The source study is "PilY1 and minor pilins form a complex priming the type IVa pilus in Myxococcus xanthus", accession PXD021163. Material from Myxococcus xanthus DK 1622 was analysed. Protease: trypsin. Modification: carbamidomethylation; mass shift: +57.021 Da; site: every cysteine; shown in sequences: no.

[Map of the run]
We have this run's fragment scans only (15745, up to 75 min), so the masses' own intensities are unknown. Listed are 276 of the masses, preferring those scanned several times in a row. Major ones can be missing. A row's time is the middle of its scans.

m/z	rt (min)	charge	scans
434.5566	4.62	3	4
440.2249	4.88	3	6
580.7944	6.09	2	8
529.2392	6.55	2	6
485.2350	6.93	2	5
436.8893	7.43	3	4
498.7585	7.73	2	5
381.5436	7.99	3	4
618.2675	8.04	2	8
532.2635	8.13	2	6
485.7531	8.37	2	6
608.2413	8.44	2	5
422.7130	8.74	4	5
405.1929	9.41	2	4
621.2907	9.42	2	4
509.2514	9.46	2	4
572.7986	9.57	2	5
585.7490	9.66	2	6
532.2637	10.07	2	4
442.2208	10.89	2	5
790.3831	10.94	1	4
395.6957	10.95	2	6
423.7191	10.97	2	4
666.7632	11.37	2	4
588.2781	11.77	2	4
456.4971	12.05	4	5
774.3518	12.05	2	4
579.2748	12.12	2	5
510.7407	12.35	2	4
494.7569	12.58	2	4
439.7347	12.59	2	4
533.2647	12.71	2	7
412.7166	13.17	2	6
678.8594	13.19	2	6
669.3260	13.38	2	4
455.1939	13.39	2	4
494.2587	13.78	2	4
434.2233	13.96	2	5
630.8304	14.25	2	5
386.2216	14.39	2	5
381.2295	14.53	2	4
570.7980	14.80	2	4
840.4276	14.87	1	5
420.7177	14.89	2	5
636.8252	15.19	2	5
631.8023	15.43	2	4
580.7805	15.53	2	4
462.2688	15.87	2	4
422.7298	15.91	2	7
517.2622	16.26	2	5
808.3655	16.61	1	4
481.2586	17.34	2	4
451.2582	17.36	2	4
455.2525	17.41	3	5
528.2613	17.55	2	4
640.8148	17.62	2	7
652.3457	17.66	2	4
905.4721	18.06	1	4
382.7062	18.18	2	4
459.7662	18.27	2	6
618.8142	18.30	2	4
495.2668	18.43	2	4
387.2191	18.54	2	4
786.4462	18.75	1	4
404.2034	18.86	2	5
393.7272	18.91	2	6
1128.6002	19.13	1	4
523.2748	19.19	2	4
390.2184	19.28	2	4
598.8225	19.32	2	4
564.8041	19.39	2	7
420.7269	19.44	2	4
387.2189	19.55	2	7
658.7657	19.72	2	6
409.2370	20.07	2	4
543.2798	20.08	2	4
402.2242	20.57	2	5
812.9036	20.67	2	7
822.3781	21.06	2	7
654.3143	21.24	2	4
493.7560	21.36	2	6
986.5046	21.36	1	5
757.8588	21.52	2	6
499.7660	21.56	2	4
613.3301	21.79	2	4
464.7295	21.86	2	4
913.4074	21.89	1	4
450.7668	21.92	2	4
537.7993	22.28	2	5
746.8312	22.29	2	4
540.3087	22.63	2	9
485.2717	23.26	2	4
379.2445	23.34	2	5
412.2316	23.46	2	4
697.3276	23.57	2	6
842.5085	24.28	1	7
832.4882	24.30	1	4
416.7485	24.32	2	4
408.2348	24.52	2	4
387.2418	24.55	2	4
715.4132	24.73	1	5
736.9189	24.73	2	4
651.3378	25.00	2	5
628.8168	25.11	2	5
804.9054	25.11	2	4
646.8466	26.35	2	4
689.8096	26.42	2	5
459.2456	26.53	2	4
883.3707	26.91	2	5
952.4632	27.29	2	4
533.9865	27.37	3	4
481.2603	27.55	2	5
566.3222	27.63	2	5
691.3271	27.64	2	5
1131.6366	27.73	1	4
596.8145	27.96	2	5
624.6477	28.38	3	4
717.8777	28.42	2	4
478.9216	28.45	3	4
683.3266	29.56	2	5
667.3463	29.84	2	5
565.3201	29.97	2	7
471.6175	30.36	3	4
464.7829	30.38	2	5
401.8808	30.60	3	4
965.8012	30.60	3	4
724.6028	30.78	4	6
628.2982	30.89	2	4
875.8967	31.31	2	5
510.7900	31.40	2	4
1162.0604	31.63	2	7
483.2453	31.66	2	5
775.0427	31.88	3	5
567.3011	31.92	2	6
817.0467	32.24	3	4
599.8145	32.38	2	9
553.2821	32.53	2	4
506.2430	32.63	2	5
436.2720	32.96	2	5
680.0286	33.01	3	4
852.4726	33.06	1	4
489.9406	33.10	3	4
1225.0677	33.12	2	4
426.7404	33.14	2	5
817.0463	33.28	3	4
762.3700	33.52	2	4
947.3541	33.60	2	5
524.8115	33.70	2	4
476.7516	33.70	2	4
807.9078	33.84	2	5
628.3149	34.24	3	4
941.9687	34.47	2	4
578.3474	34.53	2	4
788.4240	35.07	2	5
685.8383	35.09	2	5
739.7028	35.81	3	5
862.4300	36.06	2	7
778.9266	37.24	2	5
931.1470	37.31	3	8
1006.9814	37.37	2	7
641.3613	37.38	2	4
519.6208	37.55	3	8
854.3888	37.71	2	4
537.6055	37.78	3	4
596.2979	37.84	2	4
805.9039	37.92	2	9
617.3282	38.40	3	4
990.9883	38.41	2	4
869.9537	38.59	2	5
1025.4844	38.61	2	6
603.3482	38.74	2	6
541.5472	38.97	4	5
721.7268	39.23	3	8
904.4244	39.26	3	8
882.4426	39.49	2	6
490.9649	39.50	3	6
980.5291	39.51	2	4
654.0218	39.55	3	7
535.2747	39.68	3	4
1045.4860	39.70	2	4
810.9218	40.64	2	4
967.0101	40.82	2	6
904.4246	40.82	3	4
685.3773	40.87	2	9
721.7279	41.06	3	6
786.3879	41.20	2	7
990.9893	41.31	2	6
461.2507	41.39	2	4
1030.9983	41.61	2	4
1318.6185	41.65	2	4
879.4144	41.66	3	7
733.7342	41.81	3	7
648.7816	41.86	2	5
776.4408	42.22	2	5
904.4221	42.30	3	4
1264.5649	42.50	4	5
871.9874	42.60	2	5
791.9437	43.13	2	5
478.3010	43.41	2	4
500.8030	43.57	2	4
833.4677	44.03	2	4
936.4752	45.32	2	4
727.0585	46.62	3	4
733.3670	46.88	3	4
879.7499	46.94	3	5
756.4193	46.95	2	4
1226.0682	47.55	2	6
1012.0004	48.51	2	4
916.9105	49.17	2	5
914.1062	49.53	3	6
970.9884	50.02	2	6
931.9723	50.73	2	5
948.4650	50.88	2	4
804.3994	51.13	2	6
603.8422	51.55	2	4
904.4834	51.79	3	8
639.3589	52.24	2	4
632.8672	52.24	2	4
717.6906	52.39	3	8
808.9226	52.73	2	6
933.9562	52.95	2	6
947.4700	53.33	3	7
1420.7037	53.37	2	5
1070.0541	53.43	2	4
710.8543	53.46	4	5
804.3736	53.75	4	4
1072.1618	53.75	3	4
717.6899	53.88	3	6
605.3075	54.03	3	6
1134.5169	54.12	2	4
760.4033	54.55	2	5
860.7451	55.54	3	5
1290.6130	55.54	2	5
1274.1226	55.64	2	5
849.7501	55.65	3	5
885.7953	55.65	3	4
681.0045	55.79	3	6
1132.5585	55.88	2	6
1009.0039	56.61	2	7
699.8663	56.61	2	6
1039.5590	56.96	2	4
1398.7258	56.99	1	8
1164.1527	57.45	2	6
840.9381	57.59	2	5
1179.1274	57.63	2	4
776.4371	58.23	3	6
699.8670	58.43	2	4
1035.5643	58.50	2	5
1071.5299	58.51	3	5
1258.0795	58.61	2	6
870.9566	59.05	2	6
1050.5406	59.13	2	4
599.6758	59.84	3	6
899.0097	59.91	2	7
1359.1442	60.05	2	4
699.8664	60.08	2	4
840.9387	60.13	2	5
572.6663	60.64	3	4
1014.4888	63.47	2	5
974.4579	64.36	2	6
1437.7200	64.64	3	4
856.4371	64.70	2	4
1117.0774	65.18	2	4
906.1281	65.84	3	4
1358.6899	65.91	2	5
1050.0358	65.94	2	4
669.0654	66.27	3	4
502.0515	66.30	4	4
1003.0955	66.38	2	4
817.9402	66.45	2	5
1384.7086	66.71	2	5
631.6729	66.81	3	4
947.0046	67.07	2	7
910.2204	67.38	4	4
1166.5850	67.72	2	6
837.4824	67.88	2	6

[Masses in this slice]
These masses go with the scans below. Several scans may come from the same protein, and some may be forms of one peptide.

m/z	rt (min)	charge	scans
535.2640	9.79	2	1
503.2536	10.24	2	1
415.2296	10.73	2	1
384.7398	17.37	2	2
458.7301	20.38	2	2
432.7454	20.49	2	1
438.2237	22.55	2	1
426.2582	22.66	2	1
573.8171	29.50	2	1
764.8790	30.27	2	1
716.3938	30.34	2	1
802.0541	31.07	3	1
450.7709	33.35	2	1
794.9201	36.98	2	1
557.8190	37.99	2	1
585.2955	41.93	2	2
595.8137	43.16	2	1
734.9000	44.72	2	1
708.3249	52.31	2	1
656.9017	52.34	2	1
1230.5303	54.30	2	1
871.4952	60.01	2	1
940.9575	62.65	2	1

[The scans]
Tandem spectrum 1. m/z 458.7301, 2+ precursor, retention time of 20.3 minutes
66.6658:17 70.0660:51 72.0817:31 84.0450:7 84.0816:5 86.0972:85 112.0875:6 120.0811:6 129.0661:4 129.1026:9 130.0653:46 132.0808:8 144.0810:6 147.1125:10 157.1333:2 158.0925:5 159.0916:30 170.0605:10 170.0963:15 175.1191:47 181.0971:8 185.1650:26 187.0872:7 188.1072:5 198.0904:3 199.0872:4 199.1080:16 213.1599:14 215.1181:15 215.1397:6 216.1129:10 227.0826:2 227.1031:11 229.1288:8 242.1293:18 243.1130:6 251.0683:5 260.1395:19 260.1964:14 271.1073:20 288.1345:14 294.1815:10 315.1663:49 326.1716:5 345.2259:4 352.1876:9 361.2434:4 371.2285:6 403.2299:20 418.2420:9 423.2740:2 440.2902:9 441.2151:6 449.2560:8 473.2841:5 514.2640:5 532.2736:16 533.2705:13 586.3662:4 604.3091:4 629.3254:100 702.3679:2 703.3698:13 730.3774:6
Identified fragments: 70.0660 imm. P, 72.0817 imm. V, 84.0450 imm. E-H2O, 112.0875 imm. R-NH3, 158.0925 y1-NH3, 159.0916 imm. W, 175.1191 y1, 181.0971 TP-H2O internal, 199.1080 TP internal, 227.1031 PE internal, 260.1395 a2, 288.1345 b2, 315.1663 y5++, 326.1716 PEV internal, 403.2299 y3, 514.2640 y4-H2O, 532.2736 y4, 629.3254 y5, 730.3774 y6
Proposed peptide: WTPEVER (confident)

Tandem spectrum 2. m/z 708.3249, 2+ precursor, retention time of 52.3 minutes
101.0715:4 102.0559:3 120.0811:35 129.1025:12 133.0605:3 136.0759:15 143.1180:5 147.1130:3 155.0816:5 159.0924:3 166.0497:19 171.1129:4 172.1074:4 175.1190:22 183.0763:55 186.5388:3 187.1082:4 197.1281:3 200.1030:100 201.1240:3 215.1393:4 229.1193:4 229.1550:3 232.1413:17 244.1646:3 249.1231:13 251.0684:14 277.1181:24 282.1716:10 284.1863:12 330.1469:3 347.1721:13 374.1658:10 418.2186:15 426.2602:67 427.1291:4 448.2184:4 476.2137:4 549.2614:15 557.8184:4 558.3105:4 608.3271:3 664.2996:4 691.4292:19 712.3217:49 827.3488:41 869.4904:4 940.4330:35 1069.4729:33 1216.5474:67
Identified fragments: 101.0715 imm. Q, 102.0559 imm. E, 120.0811 imm. F, 136.0759 imm. Y, 159.0924 imm. W, 172.1074 a2, 175.1190 y1, 183.0763 b2-NH3, 200.1030 b2, 201.1240 ID-CO internal, 229.1193 ID internal, 232.1413 y2, 249.1231 FE-CO internal, 277.1181 FE internal, 330.1469 b3-NH3, 347.1721 b3, 418.2186 y3, 448.2184 a4, 476.2137 b4, 549.2614 y4, 664.2996 y10-NH3++, 712.3217 y5, 827.3488 y6, 940.4330 y7, 1069.4729 y8, 1216.5474 y9
Proposed peptide: AQFEIDYMWGR (confident)

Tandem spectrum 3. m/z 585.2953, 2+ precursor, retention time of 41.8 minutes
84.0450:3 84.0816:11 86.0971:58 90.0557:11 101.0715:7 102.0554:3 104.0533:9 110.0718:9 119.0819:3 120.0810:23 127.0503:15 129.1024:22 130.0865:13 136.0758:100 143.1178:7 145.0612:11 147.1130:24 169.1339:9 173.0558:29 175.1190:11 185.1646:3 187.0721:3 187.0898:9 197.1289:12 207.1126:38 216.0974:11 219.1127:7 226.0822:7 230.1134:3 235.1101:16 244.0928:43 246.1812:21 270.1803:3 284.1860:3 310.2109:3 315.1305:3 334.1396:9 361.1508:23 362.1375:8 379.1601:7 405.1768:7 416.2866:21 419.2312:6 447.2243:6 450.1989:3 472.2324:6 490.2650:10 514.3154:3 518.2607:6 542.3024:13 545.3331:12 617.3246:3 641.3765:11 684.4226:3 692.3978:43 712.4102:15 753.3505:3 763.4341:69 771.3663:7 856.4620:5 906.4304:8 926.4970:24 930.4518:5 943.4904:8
Identified fragments: 84.0450 imm. E-H2O, 84.0816 imm. K-NH3, 86.0971 imm. L/I, 102.0554 imm. E, 120.0810 imm. F, 129.1024 y1-H2O, 130.0865 y1-NH3, 136.0758 imm. Y, 145.0612 a2, 147.1130 y1, 173.0558 b2, 187.0721 DA internal, 207.1126 AY-CO internal, 216.0974 a3, 219.1127 AF internal, 226.0822 b3-H2O, 235.1101 AY internal, 244.0928 b3, 246.1812 y2, 270.1803 GLV internal, 334.1396 FEG internal, 405.1768 AFEG internal, 416.2866 y4, 447.2243 FEGL internal, 490.2650 y9-H2O++, 545.3331 y5, 692.3978 y6, 763.4341 y7, 926.4970 y8
Proposed peptide: GDAYAFEGLVK (confident)
Another precursor seems to contribute: RNSALVAVSTGLLHGMK/3 at m/z 585.33, with 472.2324 y4, 542.3024 b5, 641.3765 b6, 712.4102 b7

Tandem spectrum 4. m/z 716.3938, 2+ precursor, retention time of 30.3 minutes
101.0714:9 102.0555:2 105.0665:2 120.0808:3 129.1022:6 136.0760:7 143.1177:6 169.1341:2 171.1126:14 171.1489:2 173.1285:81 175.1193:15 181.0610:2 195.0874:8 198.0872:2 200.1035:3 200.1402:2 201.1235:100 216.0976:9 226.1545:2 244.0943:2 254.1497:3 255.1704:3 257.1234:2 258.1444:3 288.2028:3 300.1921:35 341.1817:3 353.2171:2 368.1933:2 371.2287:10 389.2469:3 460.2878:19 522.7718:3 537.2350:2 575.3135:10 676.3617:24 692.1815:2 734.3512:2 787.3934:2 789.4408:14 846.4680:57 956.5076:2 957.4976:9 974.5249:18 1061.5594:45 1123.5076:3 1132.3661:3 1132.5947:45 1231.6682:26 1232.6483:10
Identified fragments: 101.0714 imm. Q, 143.1177 VA-CO internal, 171.1126 VA internal, 173.1285 a2, 175.1193 y1, 198.0872 SQ-H2O internal, 201.1235 b2, 216.0976 SQ internal, 258.1444 VAS internal, 288.2028 y2, 300.1921 b3, 353.2171 b4-H2O, 371.2287 b4, 389.2469 y3, 460.2878 y4, 522.7718 y10-NH3++, 575.3135 y5, 676.3617 y6, 789.4408 y7, 846.4680 y8, 956.5076 y9-H2O, 957.4976 y9-NH3, 974.5249 y9, 1061.5594 y10, 1132.5947 y11, 1231.6682 y12
Proposed peptide: TVVASQGLTDATLR (confident)

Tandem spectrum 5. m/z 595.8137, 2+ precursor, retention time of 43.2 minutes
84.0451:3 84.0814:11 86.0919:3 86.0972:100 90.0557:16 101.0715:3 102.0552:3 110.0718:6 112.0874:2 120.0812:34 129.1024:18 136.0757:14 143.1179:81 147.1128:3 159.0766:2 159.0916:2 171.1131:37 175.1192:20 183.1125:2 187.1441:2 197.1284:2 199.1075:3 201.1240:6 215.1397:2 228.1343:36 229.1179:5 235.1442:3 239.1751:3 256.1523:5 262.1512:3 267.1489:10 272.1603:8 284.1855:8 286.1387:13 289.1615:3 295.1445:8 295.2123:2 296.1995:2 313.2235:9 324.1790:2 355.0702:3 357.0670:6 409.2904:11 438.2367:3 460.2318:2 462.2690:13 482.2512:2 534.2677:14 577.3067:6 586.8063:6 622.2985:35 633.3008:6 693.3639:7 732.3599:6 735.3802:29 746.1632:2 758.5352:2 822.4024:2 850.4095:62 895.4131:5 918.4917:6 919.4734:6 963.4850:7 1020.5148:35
Identified fragments: 86.0972 imm. L/I, 112.0874 imm. R-NH3, 143.1179 a2, 171.1131 b2, 175.1192 y1, 183.1125 SI-H2O internal, 201.1240 SI internal, 228.1343 b3, 229.1179 LD internal, 262.1512 y2, 286.1387 GLD internal, 438.2367 b5-H2O, 462.2690 y4, 482.2512 y8++, 586.8063 precursor-H2O++, 622.2985 y5, 735.3802 y6, 850.4095 y7, 963.4850 y8, 1020.5148 y9
Proposed peptide: GLGLDICSISR (confident)

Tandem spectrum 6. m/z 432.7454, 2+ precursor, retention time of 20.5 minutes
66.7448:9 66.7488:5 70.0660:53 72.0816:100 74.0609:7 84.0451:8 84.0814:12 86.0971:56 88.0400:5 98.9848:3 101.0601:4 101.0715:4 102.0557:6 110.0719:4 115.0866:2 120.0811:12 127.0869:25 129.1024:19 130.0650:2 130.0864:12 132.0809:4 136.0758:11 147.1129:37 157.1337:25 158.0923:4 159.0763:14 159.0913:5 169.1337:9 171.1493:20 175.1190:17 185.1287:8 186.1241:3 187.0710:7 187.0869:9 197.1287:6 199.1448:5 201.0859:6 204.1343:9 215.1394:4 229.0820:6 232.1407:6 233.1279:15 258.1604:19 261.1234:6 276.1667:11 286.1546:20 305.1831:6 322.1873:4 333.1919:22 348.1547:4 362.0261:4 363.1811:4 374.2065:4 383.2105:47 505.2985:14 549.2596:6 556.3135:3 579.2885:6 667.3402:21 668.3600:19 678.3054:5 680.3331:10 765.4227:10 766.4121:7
Identified fragments: 70.0660 imm. P, 72.0816 imm. V, 74.0609 imm. T, 84.0814 imm. K-NH3, 86.0971 imm. L/I, 129.1024 y1-H2O, 130.0864 y1-NH3, 136.0758 imm. Y, 147.1129 y1, 159.0763 TG internal, 169.1337 a2, 186.1241 y2-H2O, 197.1287 b2, 204.1343 y2, 215.1394 LT internal, 233.1279 PY-CO internal, 261.1234 PY internal, 305.1831 y3, 348.1547 PYS internal, 374.2065 y7-H2O++, 383.2105 y7++, 505.2985 y5, 668.3600 y6
Proposed peptide: VPYSLTGK (confident)

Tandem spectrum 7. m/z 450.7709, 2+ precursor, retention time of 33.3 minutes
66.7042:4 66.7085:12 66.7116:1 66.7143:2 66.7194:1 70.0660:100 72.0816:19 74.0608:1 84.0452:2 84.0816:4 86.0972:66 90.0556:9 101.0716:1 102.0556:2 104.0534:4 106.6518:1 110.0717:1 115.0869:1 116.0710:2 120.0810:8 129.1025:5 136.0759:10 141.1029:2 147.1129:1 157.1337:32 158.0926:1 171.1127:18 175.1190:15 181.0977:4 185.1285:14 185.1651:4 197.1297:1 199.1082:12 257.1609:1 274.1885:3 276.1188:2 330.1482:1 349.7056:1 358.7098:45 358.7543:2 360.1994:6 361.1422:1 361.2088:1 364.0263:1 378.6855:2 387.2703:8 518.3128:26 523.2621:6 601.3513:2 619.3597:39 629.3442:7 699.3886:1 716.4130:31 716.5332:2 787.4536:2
Identified fragments: 70.0660 imm. P, 72.0816 imm. V, 74.0608 imm. T, 86.0972 imm. L/I, 104.0534 imm. M, 157.1337 a2, 158.0926 y1-NH3, 171.1127 PT-CO internal, 175.1190 y1, 181.0977 PT-H2O internal, 185.1285 b2, 199.1082 PT internal, 257.1609 y2-NH3, 274.1885 y2, 330.1482 PTM internal, 349.7056 y6-H2O++, 358.7098 y6++, 387.2703 y3, 518.3128 y4, 601.3513 y5-H2O, 619.3597 y5, 699.3886 y6-NH3, 716.4130 y6, 787.4536 y7
Proposed peptide: LAPTMLVR (confident)

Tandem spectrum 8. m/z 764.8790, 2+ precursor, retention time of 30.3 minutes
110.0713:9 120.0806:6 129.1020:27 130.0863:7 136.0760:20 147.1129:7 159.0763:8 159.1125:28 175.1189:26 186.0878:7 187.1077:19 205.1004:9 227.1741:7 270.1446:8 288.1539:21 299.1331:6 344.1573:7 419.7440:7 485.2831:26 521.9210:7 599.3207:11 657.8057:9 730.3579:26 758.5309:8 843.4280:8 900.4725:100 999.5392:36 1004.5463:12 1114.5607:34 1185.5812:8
Identified fragments: 159.0763 b2, 175.1189 y1, 186.0878 AN internal, 344.1573 b4, 485.2831 y5, 599.3207 y6, 730.3579 y7, 900.4725 y9, 999.5392 y10, 1114.5607 y11
Proposed peptide: ASANADVGLMNPGGVR (confident)

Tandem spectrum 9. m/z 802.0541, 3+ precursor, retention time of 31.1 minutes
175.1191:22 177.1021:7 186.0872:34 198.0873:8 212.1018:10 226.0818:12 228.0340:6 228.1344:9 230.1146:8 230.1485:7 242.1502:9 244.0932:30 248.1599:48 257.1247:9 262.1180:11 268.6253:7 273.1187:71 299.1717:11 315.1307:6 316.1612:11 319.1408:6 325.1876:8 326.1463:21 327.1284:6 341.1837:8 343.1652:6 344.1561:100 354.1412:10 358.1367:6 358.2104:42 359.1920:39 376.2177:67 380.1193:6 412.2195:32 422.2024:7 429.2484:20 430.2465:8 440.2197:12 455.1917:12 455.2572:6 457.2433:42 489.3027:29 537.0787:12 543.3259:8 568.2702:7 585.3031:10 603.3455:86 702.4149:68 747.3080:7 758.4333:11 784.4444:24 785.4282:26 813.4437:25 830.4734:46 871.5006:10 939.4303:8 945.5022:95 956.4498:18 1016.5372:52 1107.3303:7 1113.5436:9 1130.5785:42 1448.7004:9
Identified fragments: 186.0872 AN internal, 212.1018 QT-H2O internal, 226.0818 NE-H2O internal, 228.1344 QV internal, 230.1146 QT internal, 230.1485 y2-H2O, 242.1502 LQ internal, 244.0932 NE internal, 248.1599 y2, 257.1247 QQ internal, 262.1180 FN internal, 273.1187 b3, 299.1717 NAL internal, 315.1307 ADQ internal, 316.1612 a4, 319.1408 GFN internal, 326.1463 b4-H2O, 327.1284 b4-NH3, 344.1561 b4, 358.1367 NEGG internal, 358.2104 y3-H2O, 359.1920 y3-NH3, 376.2177 y3, 429.2484 a5, 455.2572 QVNI internal, 457.2433 b5, 489.3027 y4, 568.2702 b6-NH3, 585.3031 b6, 603.3455 y5, 702.4149 y6, 813.4437 y7-NH3, 830.4734 y7, 945.5022 y8, 956.4498 b9, 1016.5372 y9, 1113.5436 y10-NH3, 1130.5785 y10, 1448.7004 y14
Proposed peptide: SANALQQNEGGGFNADQVNIQTK (confident)

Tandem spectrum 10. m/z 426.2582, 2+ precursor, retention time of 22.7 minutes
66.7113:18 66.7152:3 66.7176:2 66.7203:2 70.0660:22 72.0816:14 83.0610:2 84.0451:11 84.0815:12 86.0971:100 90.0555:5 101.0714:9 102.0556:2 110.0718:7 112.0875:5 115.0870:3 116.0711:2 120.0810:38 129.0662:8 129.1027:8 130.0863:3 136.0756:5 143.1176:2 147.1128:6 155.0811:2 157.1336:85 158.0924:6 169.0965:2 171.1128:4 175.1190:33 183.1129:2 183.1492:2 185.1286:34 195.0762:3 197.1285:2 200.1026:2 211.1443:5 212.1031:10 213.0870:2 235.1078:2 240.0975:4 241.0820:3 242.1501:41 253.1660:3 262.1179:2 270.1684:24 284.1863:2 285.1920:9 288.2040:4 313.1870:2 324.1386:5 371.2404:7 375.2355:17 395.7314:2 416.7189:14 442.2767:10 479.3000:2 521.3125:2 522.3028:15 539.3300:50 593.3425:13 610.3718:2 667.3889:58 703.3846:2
Identified fragments: 70.0660 imm. P, 86.0971 imm. L/I, 101.0714 GA-CO internal, 112.0875 imm. R-NH3, 129.0662 GA internal, 143.1176 LG-CO internal, 155.0811 PG internal, 157.1336 a2, 158.0924 y1-NH3, 169.0965 AP internal, 171.1128 LG internal, 175.1190 y1, 185.1286 b2, 242.1501 b3, 270.1684 y5++, 285.1920 a4, 288.2040 y2, 313.1870 b4, 442.2767 y4, 522.3028 y5-NH3, 539.3300 y5, 593.3425 y6-NH3, 610.3718 y6, 667.3889 y7
Proposed peptide: ALGAPPGIR (confident)

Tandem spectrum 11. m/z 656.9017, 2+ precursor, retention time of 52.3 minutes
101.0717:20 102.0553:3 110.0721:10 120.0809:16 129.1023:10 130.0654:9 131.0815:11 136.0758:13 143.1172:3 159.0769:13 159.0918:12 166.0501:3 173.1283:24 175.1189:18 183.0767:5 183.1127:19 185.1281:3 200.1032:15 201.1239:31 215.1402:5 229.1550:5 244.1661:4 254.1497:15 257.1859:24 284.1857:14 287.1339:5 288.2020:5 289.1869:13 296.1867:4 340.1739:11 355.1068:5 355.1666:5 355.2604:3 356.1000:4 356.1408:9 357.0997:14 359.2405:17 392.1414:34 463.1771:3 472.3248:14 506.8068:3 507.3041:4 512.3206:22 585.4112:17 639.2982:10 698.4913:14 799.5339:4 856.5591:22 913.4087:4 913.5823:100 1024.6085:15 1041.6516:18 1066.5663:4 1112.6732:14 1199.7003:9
Identified fragments: 101.0717 imm. Q, 131.0815 SA-CO internal, 159.0769 SA internal, 173.1283 a2, 175.1189 y1, 183.1127 b2-H2O, 185.1281 LA internal, 200.1032 AQ internal, 201.1239 b2, 215.1402 TL internal, 244.1661 a3, 254.1497 b3-H2O, 287.1339 SAQ internal, 288.2020 y2, 359.2405 y3, 472.3248 y4, 512.3206 y10-H2O++, 585.4112 y5, 698.4913 y6, 799.5339 y7, 856.5591 y8, 913.5823 y9, 1024.6085 y10-NH3, 1041.6516 y10, 1112.6732 y11, 1199.7003 y12
Proposed peptide: LSAQGGTLLLALR (confident)

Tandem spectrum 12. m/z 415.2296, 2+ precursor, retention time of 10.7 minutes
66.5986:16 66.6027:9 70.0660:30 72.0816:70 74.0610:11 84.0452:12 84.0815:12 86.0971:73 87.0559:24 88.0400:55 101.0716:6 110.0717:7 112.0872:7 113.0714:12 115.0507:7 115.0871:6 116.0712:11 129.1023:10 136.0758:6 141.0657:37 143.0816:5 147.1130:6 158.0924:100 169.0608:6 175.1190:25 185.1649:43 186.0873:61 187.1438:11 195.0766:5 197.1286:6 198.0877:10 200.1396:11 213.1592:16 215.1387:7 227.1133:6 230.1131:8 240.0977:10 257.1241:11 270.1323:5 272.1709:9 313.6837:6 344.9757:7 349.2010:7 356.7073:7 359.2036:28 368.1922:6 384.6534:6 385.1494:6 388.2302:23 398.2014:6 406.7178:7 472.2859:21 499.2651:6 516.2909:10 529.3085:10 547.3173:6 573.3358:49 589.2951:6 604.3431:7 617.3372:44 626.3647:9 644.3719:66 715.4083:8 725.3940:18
Identified fragments: 72.0816 imm. V, 86.0971 imm. L/I, 87.0559 a1, 88.0400 imm. D, 112.0872 imm. R-NH3, 115.0871 AA-CO internal, 143.0816 AA internal, 158.0924 a2, 169.0608 b2-NH3, 175.1190 y1, 185.1649 VI-CO internal, 186.0873 b2, 213.1592 VI internal, 240.0977 b3-NH3, 257.1241 b3, 313.6837 y6-H2O++, 349.2010 y7-H2O++, 406.7178 precursor-NH3++, 573.3358 y5, 626.3647 y6-H2O, 644.3719 y6, 715.4083 y7
Proposed peptide: NAADAVIR (confident)

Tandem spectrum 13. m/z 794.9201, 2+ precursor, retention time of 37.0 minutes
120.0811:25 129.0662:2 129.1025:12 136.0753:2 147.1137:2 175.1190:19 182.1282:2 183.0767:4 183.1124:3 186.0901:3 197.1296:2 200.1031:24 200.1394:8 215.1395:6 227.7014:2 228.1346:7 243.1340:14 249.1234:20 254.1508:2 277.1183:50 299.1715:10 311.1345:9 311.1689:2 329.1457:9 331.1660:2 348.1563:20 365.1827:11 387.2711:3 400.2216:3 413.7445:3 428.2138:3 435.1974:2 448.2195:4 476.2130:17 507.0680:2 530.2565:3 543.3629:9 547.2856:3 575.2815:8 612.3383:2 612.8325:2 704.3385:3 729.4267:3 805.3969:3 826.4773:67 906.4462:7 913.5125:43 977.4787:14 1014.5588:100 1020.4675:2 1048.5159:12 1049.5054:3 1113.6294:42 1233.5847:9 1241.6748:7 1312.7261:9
Identified fragments: 120.0811 imm. F, 175.1190 y1, 200.1031 AQ internal, 200.1394 QV-CO internal, 228.1346 QV internal, 249.1234 a2, 277.1183 b2, 299.1715 AQV internal, 311.1345 EAQ-H2O internal, 329.1457 EAQ internal, 348.1563 b3, 387.2711 y3, 400.2216 AQVT internal, 413.7445 y8++, 428.2138 EAQV internal, 448.2195 a4, 476.2130 b4, 543.3629 y5, 547.2856 a5, 575.2815 b5, 612.3383 y12-H2O++, 612.8325 y12-NH3++, 729.4267 y7, 826.4773 y8, 913.5125 y9, 1014.5588 y10, 1113.6294 y11, 1241.6748 y12, 1312.7261 y13
Proposed peptide: FEAQVTSPGEGVLVR (confident)
Another precursor seems to contribute: LELGQAATTWNASAR/2 at m/z 794.91, with 243.1340 b2, 805.3969 y7, 906.4462 y8, 977.4787 y9, 1048.5159 y10

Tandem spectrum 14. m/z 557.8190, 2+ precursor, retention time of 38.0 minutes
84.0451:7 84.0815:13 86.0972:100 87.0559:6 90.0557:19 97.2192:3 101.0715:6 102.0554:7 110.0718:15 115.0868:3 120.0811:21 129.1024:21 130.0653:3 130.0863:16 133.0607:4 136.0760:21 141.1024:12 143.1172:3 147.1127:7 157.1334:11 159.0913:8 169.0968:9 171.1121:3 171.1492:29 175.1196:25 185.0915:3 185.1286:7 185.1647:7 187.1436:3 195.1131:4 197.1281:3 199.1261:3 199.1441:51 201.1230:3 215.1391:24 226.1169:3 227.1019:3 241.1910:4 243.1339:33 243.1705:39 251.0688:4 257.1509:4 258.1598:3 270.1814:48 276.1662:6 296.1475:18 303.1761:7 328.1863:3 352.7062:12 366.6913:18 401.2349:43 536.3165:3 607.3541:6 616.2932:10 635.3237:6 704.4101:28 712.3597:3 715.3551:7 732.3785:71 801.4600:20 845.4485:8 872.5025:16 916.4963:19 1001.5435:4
Identified fragments: 84.0451 imm. E-H2O, 86.0972 imm. L/I, 102.0554 imm. E, 120.0811 imm. F, 175.1196 y1, 215.1391 a2, 243.1339 b2, 258.1598 y2-H2O, 276.1662 y2, 352.7062 y6++, 401.2349 y7++, 536.3165 y4, 607.3541 y5, 704.4101 y6, 801.4600 y7, 872.5025 y8, 1001.5435 y9
Proposed peptide: IEAPPAFITR (confident)

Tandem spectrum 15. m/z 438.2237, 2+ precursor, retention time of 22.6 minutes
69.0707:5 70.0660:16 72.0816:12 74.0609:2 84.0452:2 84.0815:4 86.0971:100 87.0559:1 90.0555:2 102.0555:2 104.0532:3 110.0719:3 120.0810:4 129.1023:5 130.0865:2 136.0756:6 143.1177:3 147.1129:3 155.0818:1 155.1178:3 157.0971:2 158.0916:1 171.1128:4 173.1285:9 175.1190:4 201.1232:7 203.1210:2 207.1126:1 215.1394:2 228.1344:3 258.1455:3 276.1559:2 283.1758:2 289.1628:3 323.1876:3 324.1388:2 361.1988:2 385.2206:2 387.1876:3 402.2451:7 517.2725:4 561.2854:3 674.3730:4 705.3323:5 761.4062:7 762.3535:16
Identified fragments: 86.0971 imm. L/I, 104.0532 imm. M, 143.1177 a2, 158.0916 y1-NH3, 171.1128 b2, 175.1190 y1, 228.1344 b3, 289.1628 y3, 385.2206 y4-NH3, 402.2451 y4, 517.2725 y5, 705.3323 y7, 762.3535 y8
Proposed peptide: IGGMDLGGR (confident)

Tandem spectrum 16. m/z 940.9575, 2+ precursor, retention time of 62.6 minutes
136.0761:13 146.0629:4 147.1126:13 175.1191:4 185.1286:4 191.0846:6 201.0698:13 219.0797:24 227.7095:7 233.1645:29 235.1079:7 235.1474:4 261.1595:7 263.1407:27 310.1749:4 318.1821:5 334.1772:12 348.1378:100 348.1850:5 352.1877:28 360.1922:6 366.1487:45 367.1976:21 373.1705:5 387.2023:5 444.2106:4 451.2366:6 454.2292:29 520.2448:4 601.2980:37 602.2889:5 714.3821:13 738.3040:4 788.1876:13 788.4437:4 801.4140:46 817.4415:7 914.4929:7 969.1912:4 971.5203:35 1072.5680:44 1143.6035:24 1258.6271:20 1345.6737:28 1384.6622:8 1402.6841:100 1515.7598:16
Identified fragments: 136.0761 imm. Y, 147.1126 y1, 191.0846 a2, 201.0698 b2-H2O, 219.0797 b2, 233.1645 FL-CO internal, 235.1079 SF internal, 261.1595 FL internal, 310.1749 y2, 318.1821 FLG internal, 348.1378 b3-H2O, 366.1487 b3, 367.1976 y3, 373.1705 LGSD internal, 454.2292 y4, 601.2980 y5, 714.3821 y6, 801.4140 y7, 914.4929 y8, 971.5203 y9, 1072.5680 y10, 1143.6035 y11, 1258.6271 y12, 1345.6737 y13, 1384.6622 y14-H2O, 1402.6841 y14, 1515.7598 y15
Proposed peptide: MSFLGSDATGISIFSGYK (possible) or MSFLGSDATGISLFSGYK (possible)

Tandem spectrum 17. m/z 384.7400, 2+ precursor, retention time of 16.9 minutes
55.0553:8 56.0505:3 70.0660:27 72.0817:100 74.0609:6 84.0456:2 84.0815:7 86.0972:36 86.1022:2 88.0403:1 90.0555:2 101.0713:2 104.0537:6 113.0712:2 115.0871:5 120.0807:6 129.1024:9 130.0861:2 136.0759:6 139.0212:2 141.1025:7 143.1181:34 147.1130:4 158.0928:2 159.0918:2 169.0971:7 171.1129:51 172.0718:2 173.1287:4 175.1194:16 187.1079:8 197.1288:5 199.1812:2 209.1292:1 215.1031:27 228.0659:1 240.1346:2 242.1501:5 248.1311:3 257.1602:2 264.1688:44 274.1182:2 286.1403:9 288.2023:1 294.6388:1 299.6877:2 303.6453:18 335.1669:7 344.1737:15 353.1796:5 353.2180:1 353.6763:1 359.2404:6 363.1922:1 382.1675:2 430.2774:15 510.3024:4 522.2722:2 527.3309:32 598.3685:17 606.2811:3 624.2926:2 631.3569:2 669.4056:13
Identified fragments: 70.0660 imm. P, 72.0817 imm. V, 86.0972 imm. L/I, 141.1025 AP-CO internal, 143.1181 a2, 158.0928 y1-NH3, 169.0971 AP internal, 171.1129 b2, 175.1194 y1, 240.1346 AAP internal, 242.1501 b3, 264.1688 y5++, 288.2023 y2, 299.6877 y6++, 353.2180 PAAL internal, 359.2404 y3, 430.2774 y4, 510.3024 y5-NH3, 527.3309 y5, 598.3685 y6, 669.4056 y7
Proposed peptide: VAAPAALR (confident)

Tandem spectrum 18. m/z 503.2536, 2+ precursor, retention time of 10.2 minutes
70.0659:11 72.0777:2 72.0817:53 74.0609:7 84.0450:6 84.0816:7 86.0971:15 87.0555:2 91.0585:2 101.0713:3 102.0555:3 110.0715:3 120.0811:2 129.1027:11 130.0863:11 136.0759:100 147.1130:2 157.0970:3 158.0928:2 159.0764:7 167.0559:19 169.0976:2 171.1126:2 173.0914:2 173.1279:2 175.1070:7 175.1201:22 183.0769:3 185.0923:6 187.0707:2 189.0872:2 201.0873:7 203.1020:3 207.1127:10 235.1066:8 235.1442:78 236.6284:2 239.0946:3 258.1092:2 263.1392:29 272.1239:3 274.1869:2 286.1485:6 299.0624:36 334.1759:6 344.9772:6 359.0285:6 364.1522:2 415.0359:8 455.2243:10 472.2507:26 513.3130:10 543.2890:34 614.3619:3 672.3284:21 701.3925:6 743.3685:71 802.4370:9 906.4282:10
Identified fragments: 70.0659 imm. P, 72.0817 imm. V, 84.0450 imm. E-H2O, 102.0555 imm. E, 136.0759 imm. Y, 158.0928 y1-NH3, 169.0976 AP internal, 173.0914 AE-CO internal, 175.1201 y1, 183.0769 AE-H2O internal, 201.0873 AE internal, 207.1127 YA-CO internal, 235.1066 YA internal, 235.1442 a2, 236.6284 y4++, 263.1392 b2, 272.1239 AEA internal, 286.1485 y2-H2O, 334.1759 b3, 364.1522 YAE internal, 455.2243 y4-NH3, 472.2507 y4, 543.2890 y5, 672.3284 y6, 743.3685 y7, 906.4282 y8
Proposed peptide: VYAEAPAER (confident)

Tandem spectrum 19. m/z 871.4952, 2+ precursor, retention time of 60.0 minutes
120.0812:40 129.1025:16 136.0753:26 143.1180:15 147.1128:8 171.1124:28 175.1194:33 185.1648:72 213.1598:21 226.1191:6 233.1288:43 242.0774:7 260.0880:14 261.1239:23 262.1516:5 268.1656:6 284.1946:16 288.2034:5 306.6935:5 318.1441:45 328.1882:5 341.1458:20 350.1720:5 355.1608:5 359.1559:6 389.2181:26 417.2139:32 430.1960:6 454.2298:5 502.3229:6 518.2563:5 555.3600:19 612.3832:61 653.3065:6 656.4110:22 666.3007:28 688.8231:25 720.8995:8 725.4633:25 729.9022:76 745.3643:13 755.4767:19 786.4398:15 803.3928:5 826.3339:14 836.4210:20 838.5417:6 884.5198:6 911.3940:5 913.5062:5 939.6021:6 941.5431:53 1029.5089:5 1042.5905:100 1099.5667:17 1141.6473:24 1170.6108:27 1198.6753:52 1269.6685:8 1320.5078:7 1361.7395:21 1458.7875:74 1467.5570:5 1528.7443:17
Identified fragments: 136.0753 imm. Y, 143.1180 a2, 171.1124 b2, 175.1194 y1, 233.1288 PY-CO internal, 261.1239 PY internal, 268.1656 GPL internal, 284.1946 b3, 288.2034 y2, 318.1441 PYG internal, 417.2139 PYGV internal, 518.2563 PYGVT internal, 555.3600 y5, 656.4110 y6, 720.8995 y14-H2O++, 729.9022 y14++, 755.4767 y7, 786.4398 y15++, 884.5198 y8, 941.5431 y9, 1042.5905 y10, 1141.6473 y11, 1198.6753 y12, 1361.7395 y13, 1458.7875 y14
Proposed peptide: GLLPYGVTGEVTGPLLR (confident)
Another precursor seems to contribute: VIDGSVAADFTYEIIK/2 at m/z 870.96, with 147.1128 y1, 213.1598 b2, 328.1882 b3, 502.3229 y4, 913.5062 y7, 1099.5667 y9, 1269.6685 y11, 1528.7443 y14

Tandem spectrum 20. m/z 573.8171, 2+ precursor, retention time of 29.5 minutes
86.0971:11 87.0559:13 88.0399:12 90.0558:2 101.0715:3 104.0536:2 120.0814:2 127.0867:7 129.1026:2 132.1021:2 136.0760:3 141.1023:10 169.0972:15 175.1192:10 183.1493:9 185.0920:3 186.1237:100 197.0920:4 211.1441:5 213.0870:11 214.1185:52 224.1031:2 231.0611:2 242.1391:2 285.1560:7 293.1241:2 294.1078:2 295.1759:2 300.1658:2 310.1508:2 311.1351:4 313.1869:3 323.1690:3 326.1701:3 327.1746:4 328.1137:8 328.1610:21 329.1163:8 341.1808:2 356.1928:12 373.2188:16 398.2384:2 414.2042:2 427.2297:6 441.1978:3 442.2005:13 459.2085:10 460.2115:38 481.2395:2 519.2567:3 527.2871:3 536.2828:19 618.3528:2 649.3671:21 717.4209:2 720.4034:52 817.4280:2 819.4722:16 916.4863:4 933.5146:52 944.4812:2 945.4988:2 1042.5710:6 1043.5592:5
Identified fragments: 86.0971 imm. L/I, 87.0559 a1, 136.0760 imm. Y, 175.1192 y1, 186.1237 a2, 197.0920 b2-NH3, 214.1185 b2, 285.1560 NVA internal, 300.1658 a3, 310.1508 b3-H2O, 311.1351 b3-NH3, 313.1869 VNV internal, 328.1610 b3, 356.1928 y3-NH3, 373.2188 y3, 398.2384 NVAL internal, 427.2297 b4, 481.2395 b5-NH3, 519.2567 y4-NH3, 536.2828 y4, 649.3671 y5, 720.4034 y6, 819.4722 y7, 916.4863 y8-NH3, 933.5146 y8
Proposed peptide: NVNVALYPTR (confident)

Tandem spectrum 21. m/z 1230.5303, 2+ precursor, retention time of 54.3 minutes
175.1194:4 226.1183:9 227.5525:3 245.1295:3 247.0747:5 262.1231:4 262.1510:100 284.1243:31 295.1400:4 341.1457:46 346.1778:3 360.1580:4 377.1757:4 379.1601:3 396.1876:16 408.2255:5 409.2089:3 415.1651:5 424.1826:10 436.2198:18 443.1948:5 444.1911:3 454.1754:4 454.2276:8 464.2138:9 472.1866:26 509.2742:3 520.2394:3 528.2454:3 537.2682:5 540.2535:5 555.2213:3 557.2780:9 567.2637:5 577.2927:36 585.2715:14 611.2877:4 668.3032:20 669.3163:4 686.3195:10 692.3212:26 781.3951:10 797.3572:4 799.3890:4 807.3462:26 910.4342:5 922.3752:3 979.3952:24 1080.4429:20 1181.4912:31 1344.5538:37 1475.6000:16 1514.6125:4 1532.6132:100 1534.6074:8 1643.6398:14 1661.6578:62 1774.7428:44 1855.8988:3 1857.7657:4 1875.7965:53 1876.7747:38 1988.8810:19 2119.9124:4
Identified fragments: 175.1194 y1, 226.1183 b3, 245.1295 ML internal, 247.0747 DM internal, 262.1510 y2, 284.1243 PAD internal, 341.1457 b4, 346.1778 MLT internal, 360.1580 DML internal, 377.1757 y3, 415.1651 PADM internal, 444.1911 a5, 454.1754 b5-H2O, 464.2138 y4, 472.1866 b5, 528.2454 PADML internal, 557.2780 a6, 567.2637 b6-H2O, 577.2927 y5, 585.2715 b6, 668.3032 b7-H2O, 686.3195 b7, 692.3212 y6, 781.3951 b8-H2O, 807.3462 y7, 910.4342 b9-H2O, 922.3752 y8, 979.3952 y9, 1080.4429 y10, 1181.4912 y11, 1344.5538 y12, 1475.6000 y13, 1514.6125 y14-H2O, 1532.6132 y14, 1643.6398 y15-H2O, 1661.6578 y15, 1774.7428 y16, 1857.7657 y17-H2O, 1875.7965 y17, 1988.8810 y18, 2119.9124 y19
Proposed peptide: GPADMLTLEGMYTTGDDDLSDSR (confident)

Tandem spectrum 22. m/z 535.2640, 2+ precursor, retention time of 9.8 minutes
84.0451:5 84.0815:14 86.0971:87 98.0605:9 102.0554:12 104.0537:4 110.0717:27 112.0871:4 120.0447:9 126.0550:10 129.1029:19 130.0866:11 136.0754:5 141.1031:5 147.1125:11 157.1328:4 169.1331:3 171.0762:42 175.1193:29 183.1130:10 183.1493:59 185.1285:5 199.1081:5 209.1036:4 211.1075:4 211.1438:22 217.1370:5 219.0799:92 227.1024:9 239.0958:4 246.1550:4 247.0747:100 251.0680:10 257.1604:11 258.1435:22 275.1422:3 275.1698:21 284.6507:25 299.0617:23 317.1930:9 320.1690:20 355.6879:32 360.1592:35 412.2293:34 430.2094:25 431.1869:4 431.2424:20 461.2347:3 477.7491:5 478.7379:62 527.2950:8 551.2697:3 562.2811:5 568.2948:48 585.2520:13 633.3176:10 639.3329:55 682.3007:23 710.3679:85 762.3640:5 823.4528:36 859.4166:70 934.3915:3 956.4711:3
Identified fragments: 86.0971 imm. L/I, 104.0537 imm. M, 110.0717 imm. H, 112.0871 imm. R-NH3, 157.1328 LA-CO internal, 175.1193 y1, 185.1285 LA internal, 209.1036 AH internal, 219.0799 a2, 246.1550 y2, 247.0747 b2, 284.6507 y5++, 317.1930 y3, 320.1690 y6++, 355.6879 y7++, 360.1592 b3, 412.2293 y8++, 477.7491 y9++, 551.2697 y5-NH3, 568.2948 y5, 639.3329 y6, 710.3679 y7, 823.4528 y8
Proposed peptide: DMLAAHNAAR (confident)
Another precursor seems to contribute: LPPEATADQK/2 at m/z 535.28, with 147.1125 y1, 211.1438 b2, 275.1698 y2, 461.2347 y4, 562.2811 y5, 633.3176 y6, 762.3640 y7, 859.4166 y8, 956.4711 y9

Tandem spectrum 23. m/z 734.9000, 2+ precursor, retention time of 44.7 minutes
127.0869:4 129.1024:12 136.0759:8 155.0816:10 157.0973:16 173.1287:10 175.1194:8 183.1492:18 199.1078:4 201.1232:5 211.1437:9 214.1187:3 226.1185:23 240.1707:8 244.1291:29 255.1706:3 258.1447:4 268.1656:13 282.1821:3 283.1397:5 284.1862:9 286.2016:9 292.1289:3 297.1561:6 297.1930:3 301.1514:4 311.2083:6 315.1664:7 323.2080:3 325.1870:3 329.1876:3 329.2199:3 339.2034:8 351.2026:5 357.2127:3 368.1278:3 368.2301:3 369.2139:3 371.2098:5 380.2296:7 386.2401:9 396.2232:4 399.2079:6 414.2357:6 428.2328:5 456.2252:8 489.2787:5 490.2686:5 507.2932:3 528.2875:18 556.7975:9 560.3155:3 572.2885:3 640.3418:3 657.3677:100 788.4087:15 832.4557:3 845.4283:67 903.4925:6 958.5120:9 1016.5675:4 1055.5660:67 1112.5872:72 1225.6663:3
Identified fragments: 127.0869 GP-CO internal, 129.1024 a2, 155.0816 GP internal, 157.0973 b2, 173.1287 SL-CO internal, 175.1194 y1, 183.1492 PI-CO internal, 201.1232 SL internal, 211.1437 PI internal, 226.1185 b3-H2O, 244.1291 b3, 258.1447 SLG internal, 268.1656 LGP internal, 315.1664 GSAV internal, 325.1870 GPIG internal, 329.2199 a4, 339.2034 b4-H2O, 357.2127 b4, 386.2401 a5, 396.2232 b5-H2O, 399.2079 PIGM internal, 414.2357 b5, 489.2787 y5, 528.2875 y11++, 556.7975 y12++, 560.3155 y6, 640.3418 y7-NH3, 657.3677 y7, 788.4087 y8, 845.4283 y9, 958.5120 y10, 1055.5660 y11, 1112.5872 y12, 1225.6663 y13
Proposed peptide: GVSLGPIGMPAGSAVR (confident)
Another precursor seems to contribute: GAYYLADTLAVSAR/2 at m/z 735.88, with 292.1289 b3, 832.4557 y8, 903.4925 y9, 1016.5675 y10

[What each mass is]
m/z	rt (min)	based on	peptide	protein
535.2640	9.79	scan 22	DMLAAHNAAR	Lipoprotein (Q1CWK2)
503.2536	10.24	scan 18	VYAEAPAER	HAD-superfamily hydrolase, subfamily IIB (Q1D793)
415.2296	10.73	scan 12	NAADAVIR	gltX
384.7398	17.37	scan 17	VAAPAALR	DUF4336 domain-containing protein (Q1CXV2)
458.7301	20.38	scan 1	WTPEVER	Alginate export domain-containing protein (Q1DFS2)
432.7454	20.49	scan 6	VPYSLTGK	Water stress and hypersensitive response domain-containing protein (Q1DCQ4)
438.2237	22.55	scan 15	IGGMDLGGR	DUF4336 domain-containing protein (Q1CXV2)
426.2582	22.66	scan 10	ALGAPPGIR	acpS
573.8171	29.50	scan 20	NVNVALYPTR	Alginate export domain-containing protein (Q1DFS2)
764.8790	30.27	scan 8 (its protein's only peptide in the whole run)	ASANADVGLMNPGGVR	5`-nucleotidase family protein (Q1D1J8) (rests on one peptide)
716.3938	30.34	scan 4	TVVASQGLTDATLR	Water stress and hypersensitive response domain-containing protein (Q1DCQ4)
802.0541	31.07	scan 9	SANALQQNEGGGFNADQVNIQTK	Alginate export domain-containing protein (Q1DFS2)
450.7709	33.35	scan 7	LAPTMLVR	DUF4336 domain-containing protein (Q1CXV2)
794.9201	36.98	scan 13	FEAQVTSPGEGVLVR	Water stress and hypersensitive response domain-containing protein (Q1DCQ4)
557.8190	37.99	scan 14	IEAPPAFITR	HAD-superfamily hydrolase, subfamily IIB (Q1D793)
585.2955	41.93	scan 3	GDAYAFEGLVK	Alginate export domain-containing protein (Q1DFS2)
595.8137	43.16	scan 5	GLGLDICSISR	acpS
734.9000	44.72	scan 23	GVSLGPIGMPAGSAVR	Alginate export domain-containing protein (Q1DFS2)
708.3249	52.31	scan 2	AQFEIDYMWGR	Alginate export domain-containing protein (Q1DFS2)
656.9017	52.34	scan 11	LSAQGGTLLLALR	Water stress and hypersensitive response domain-containing protein (Q1DCQ4)
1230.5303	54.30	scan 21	GPADMLTLEGMYTTGDDDLSDSR	Alginate export domain-containing protein (Q1DFS2)
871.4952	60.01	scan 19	GLLPYGVTGEVTGPLLR	Water stress and hypersensitive response domain-containing protein (Q1DCQ4)
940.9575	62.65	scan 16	MSFLGSDATGISIFSGYK (I or L uncertain)	Alginate export domain-containing protein (Q1DFS2)

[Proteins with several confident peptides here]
- Scans 1, 2, 3, 9, 16, 20, 21 and 23: 8 peptides of Alginate export domain-containing protein (MXAN_0219, Q1DFS2). These scans cover residues 140-155, 188-231, 267-284, 342-352, 440-462 and 545-551 of its 608 residues.
- Scans 4, 6, 11, 13 and 19: 5 peptides of Water stress and hypersensitive response domain-containing protein (MXAN_1312, Q1DCQ4). These scans cover residues 60-88, 137-149 and 267-291 of its 298 residues.
- Scans 5 and 10: 2 peptides of Holo-[acyl-carrier-protein] synthase (acpS, Q1D4A0). These scans cover residues 5-15 and 64-72 of its 126 residues.
- Scans 7, 15 and 17: 3 peptides of DUF4336 domain-containing protein (MXAN_6654, Q1CXV2). These scans cover residues 18-26, 85-92 and 170-177 of its 224 residues.
- Scans 14 and 18: 2 peptides of HAD-superfamily hydrolase, subfamily IIB (MXAN_3281, Q1D793). These scans cover residues 100-108 and 242-251 of its 277 residues.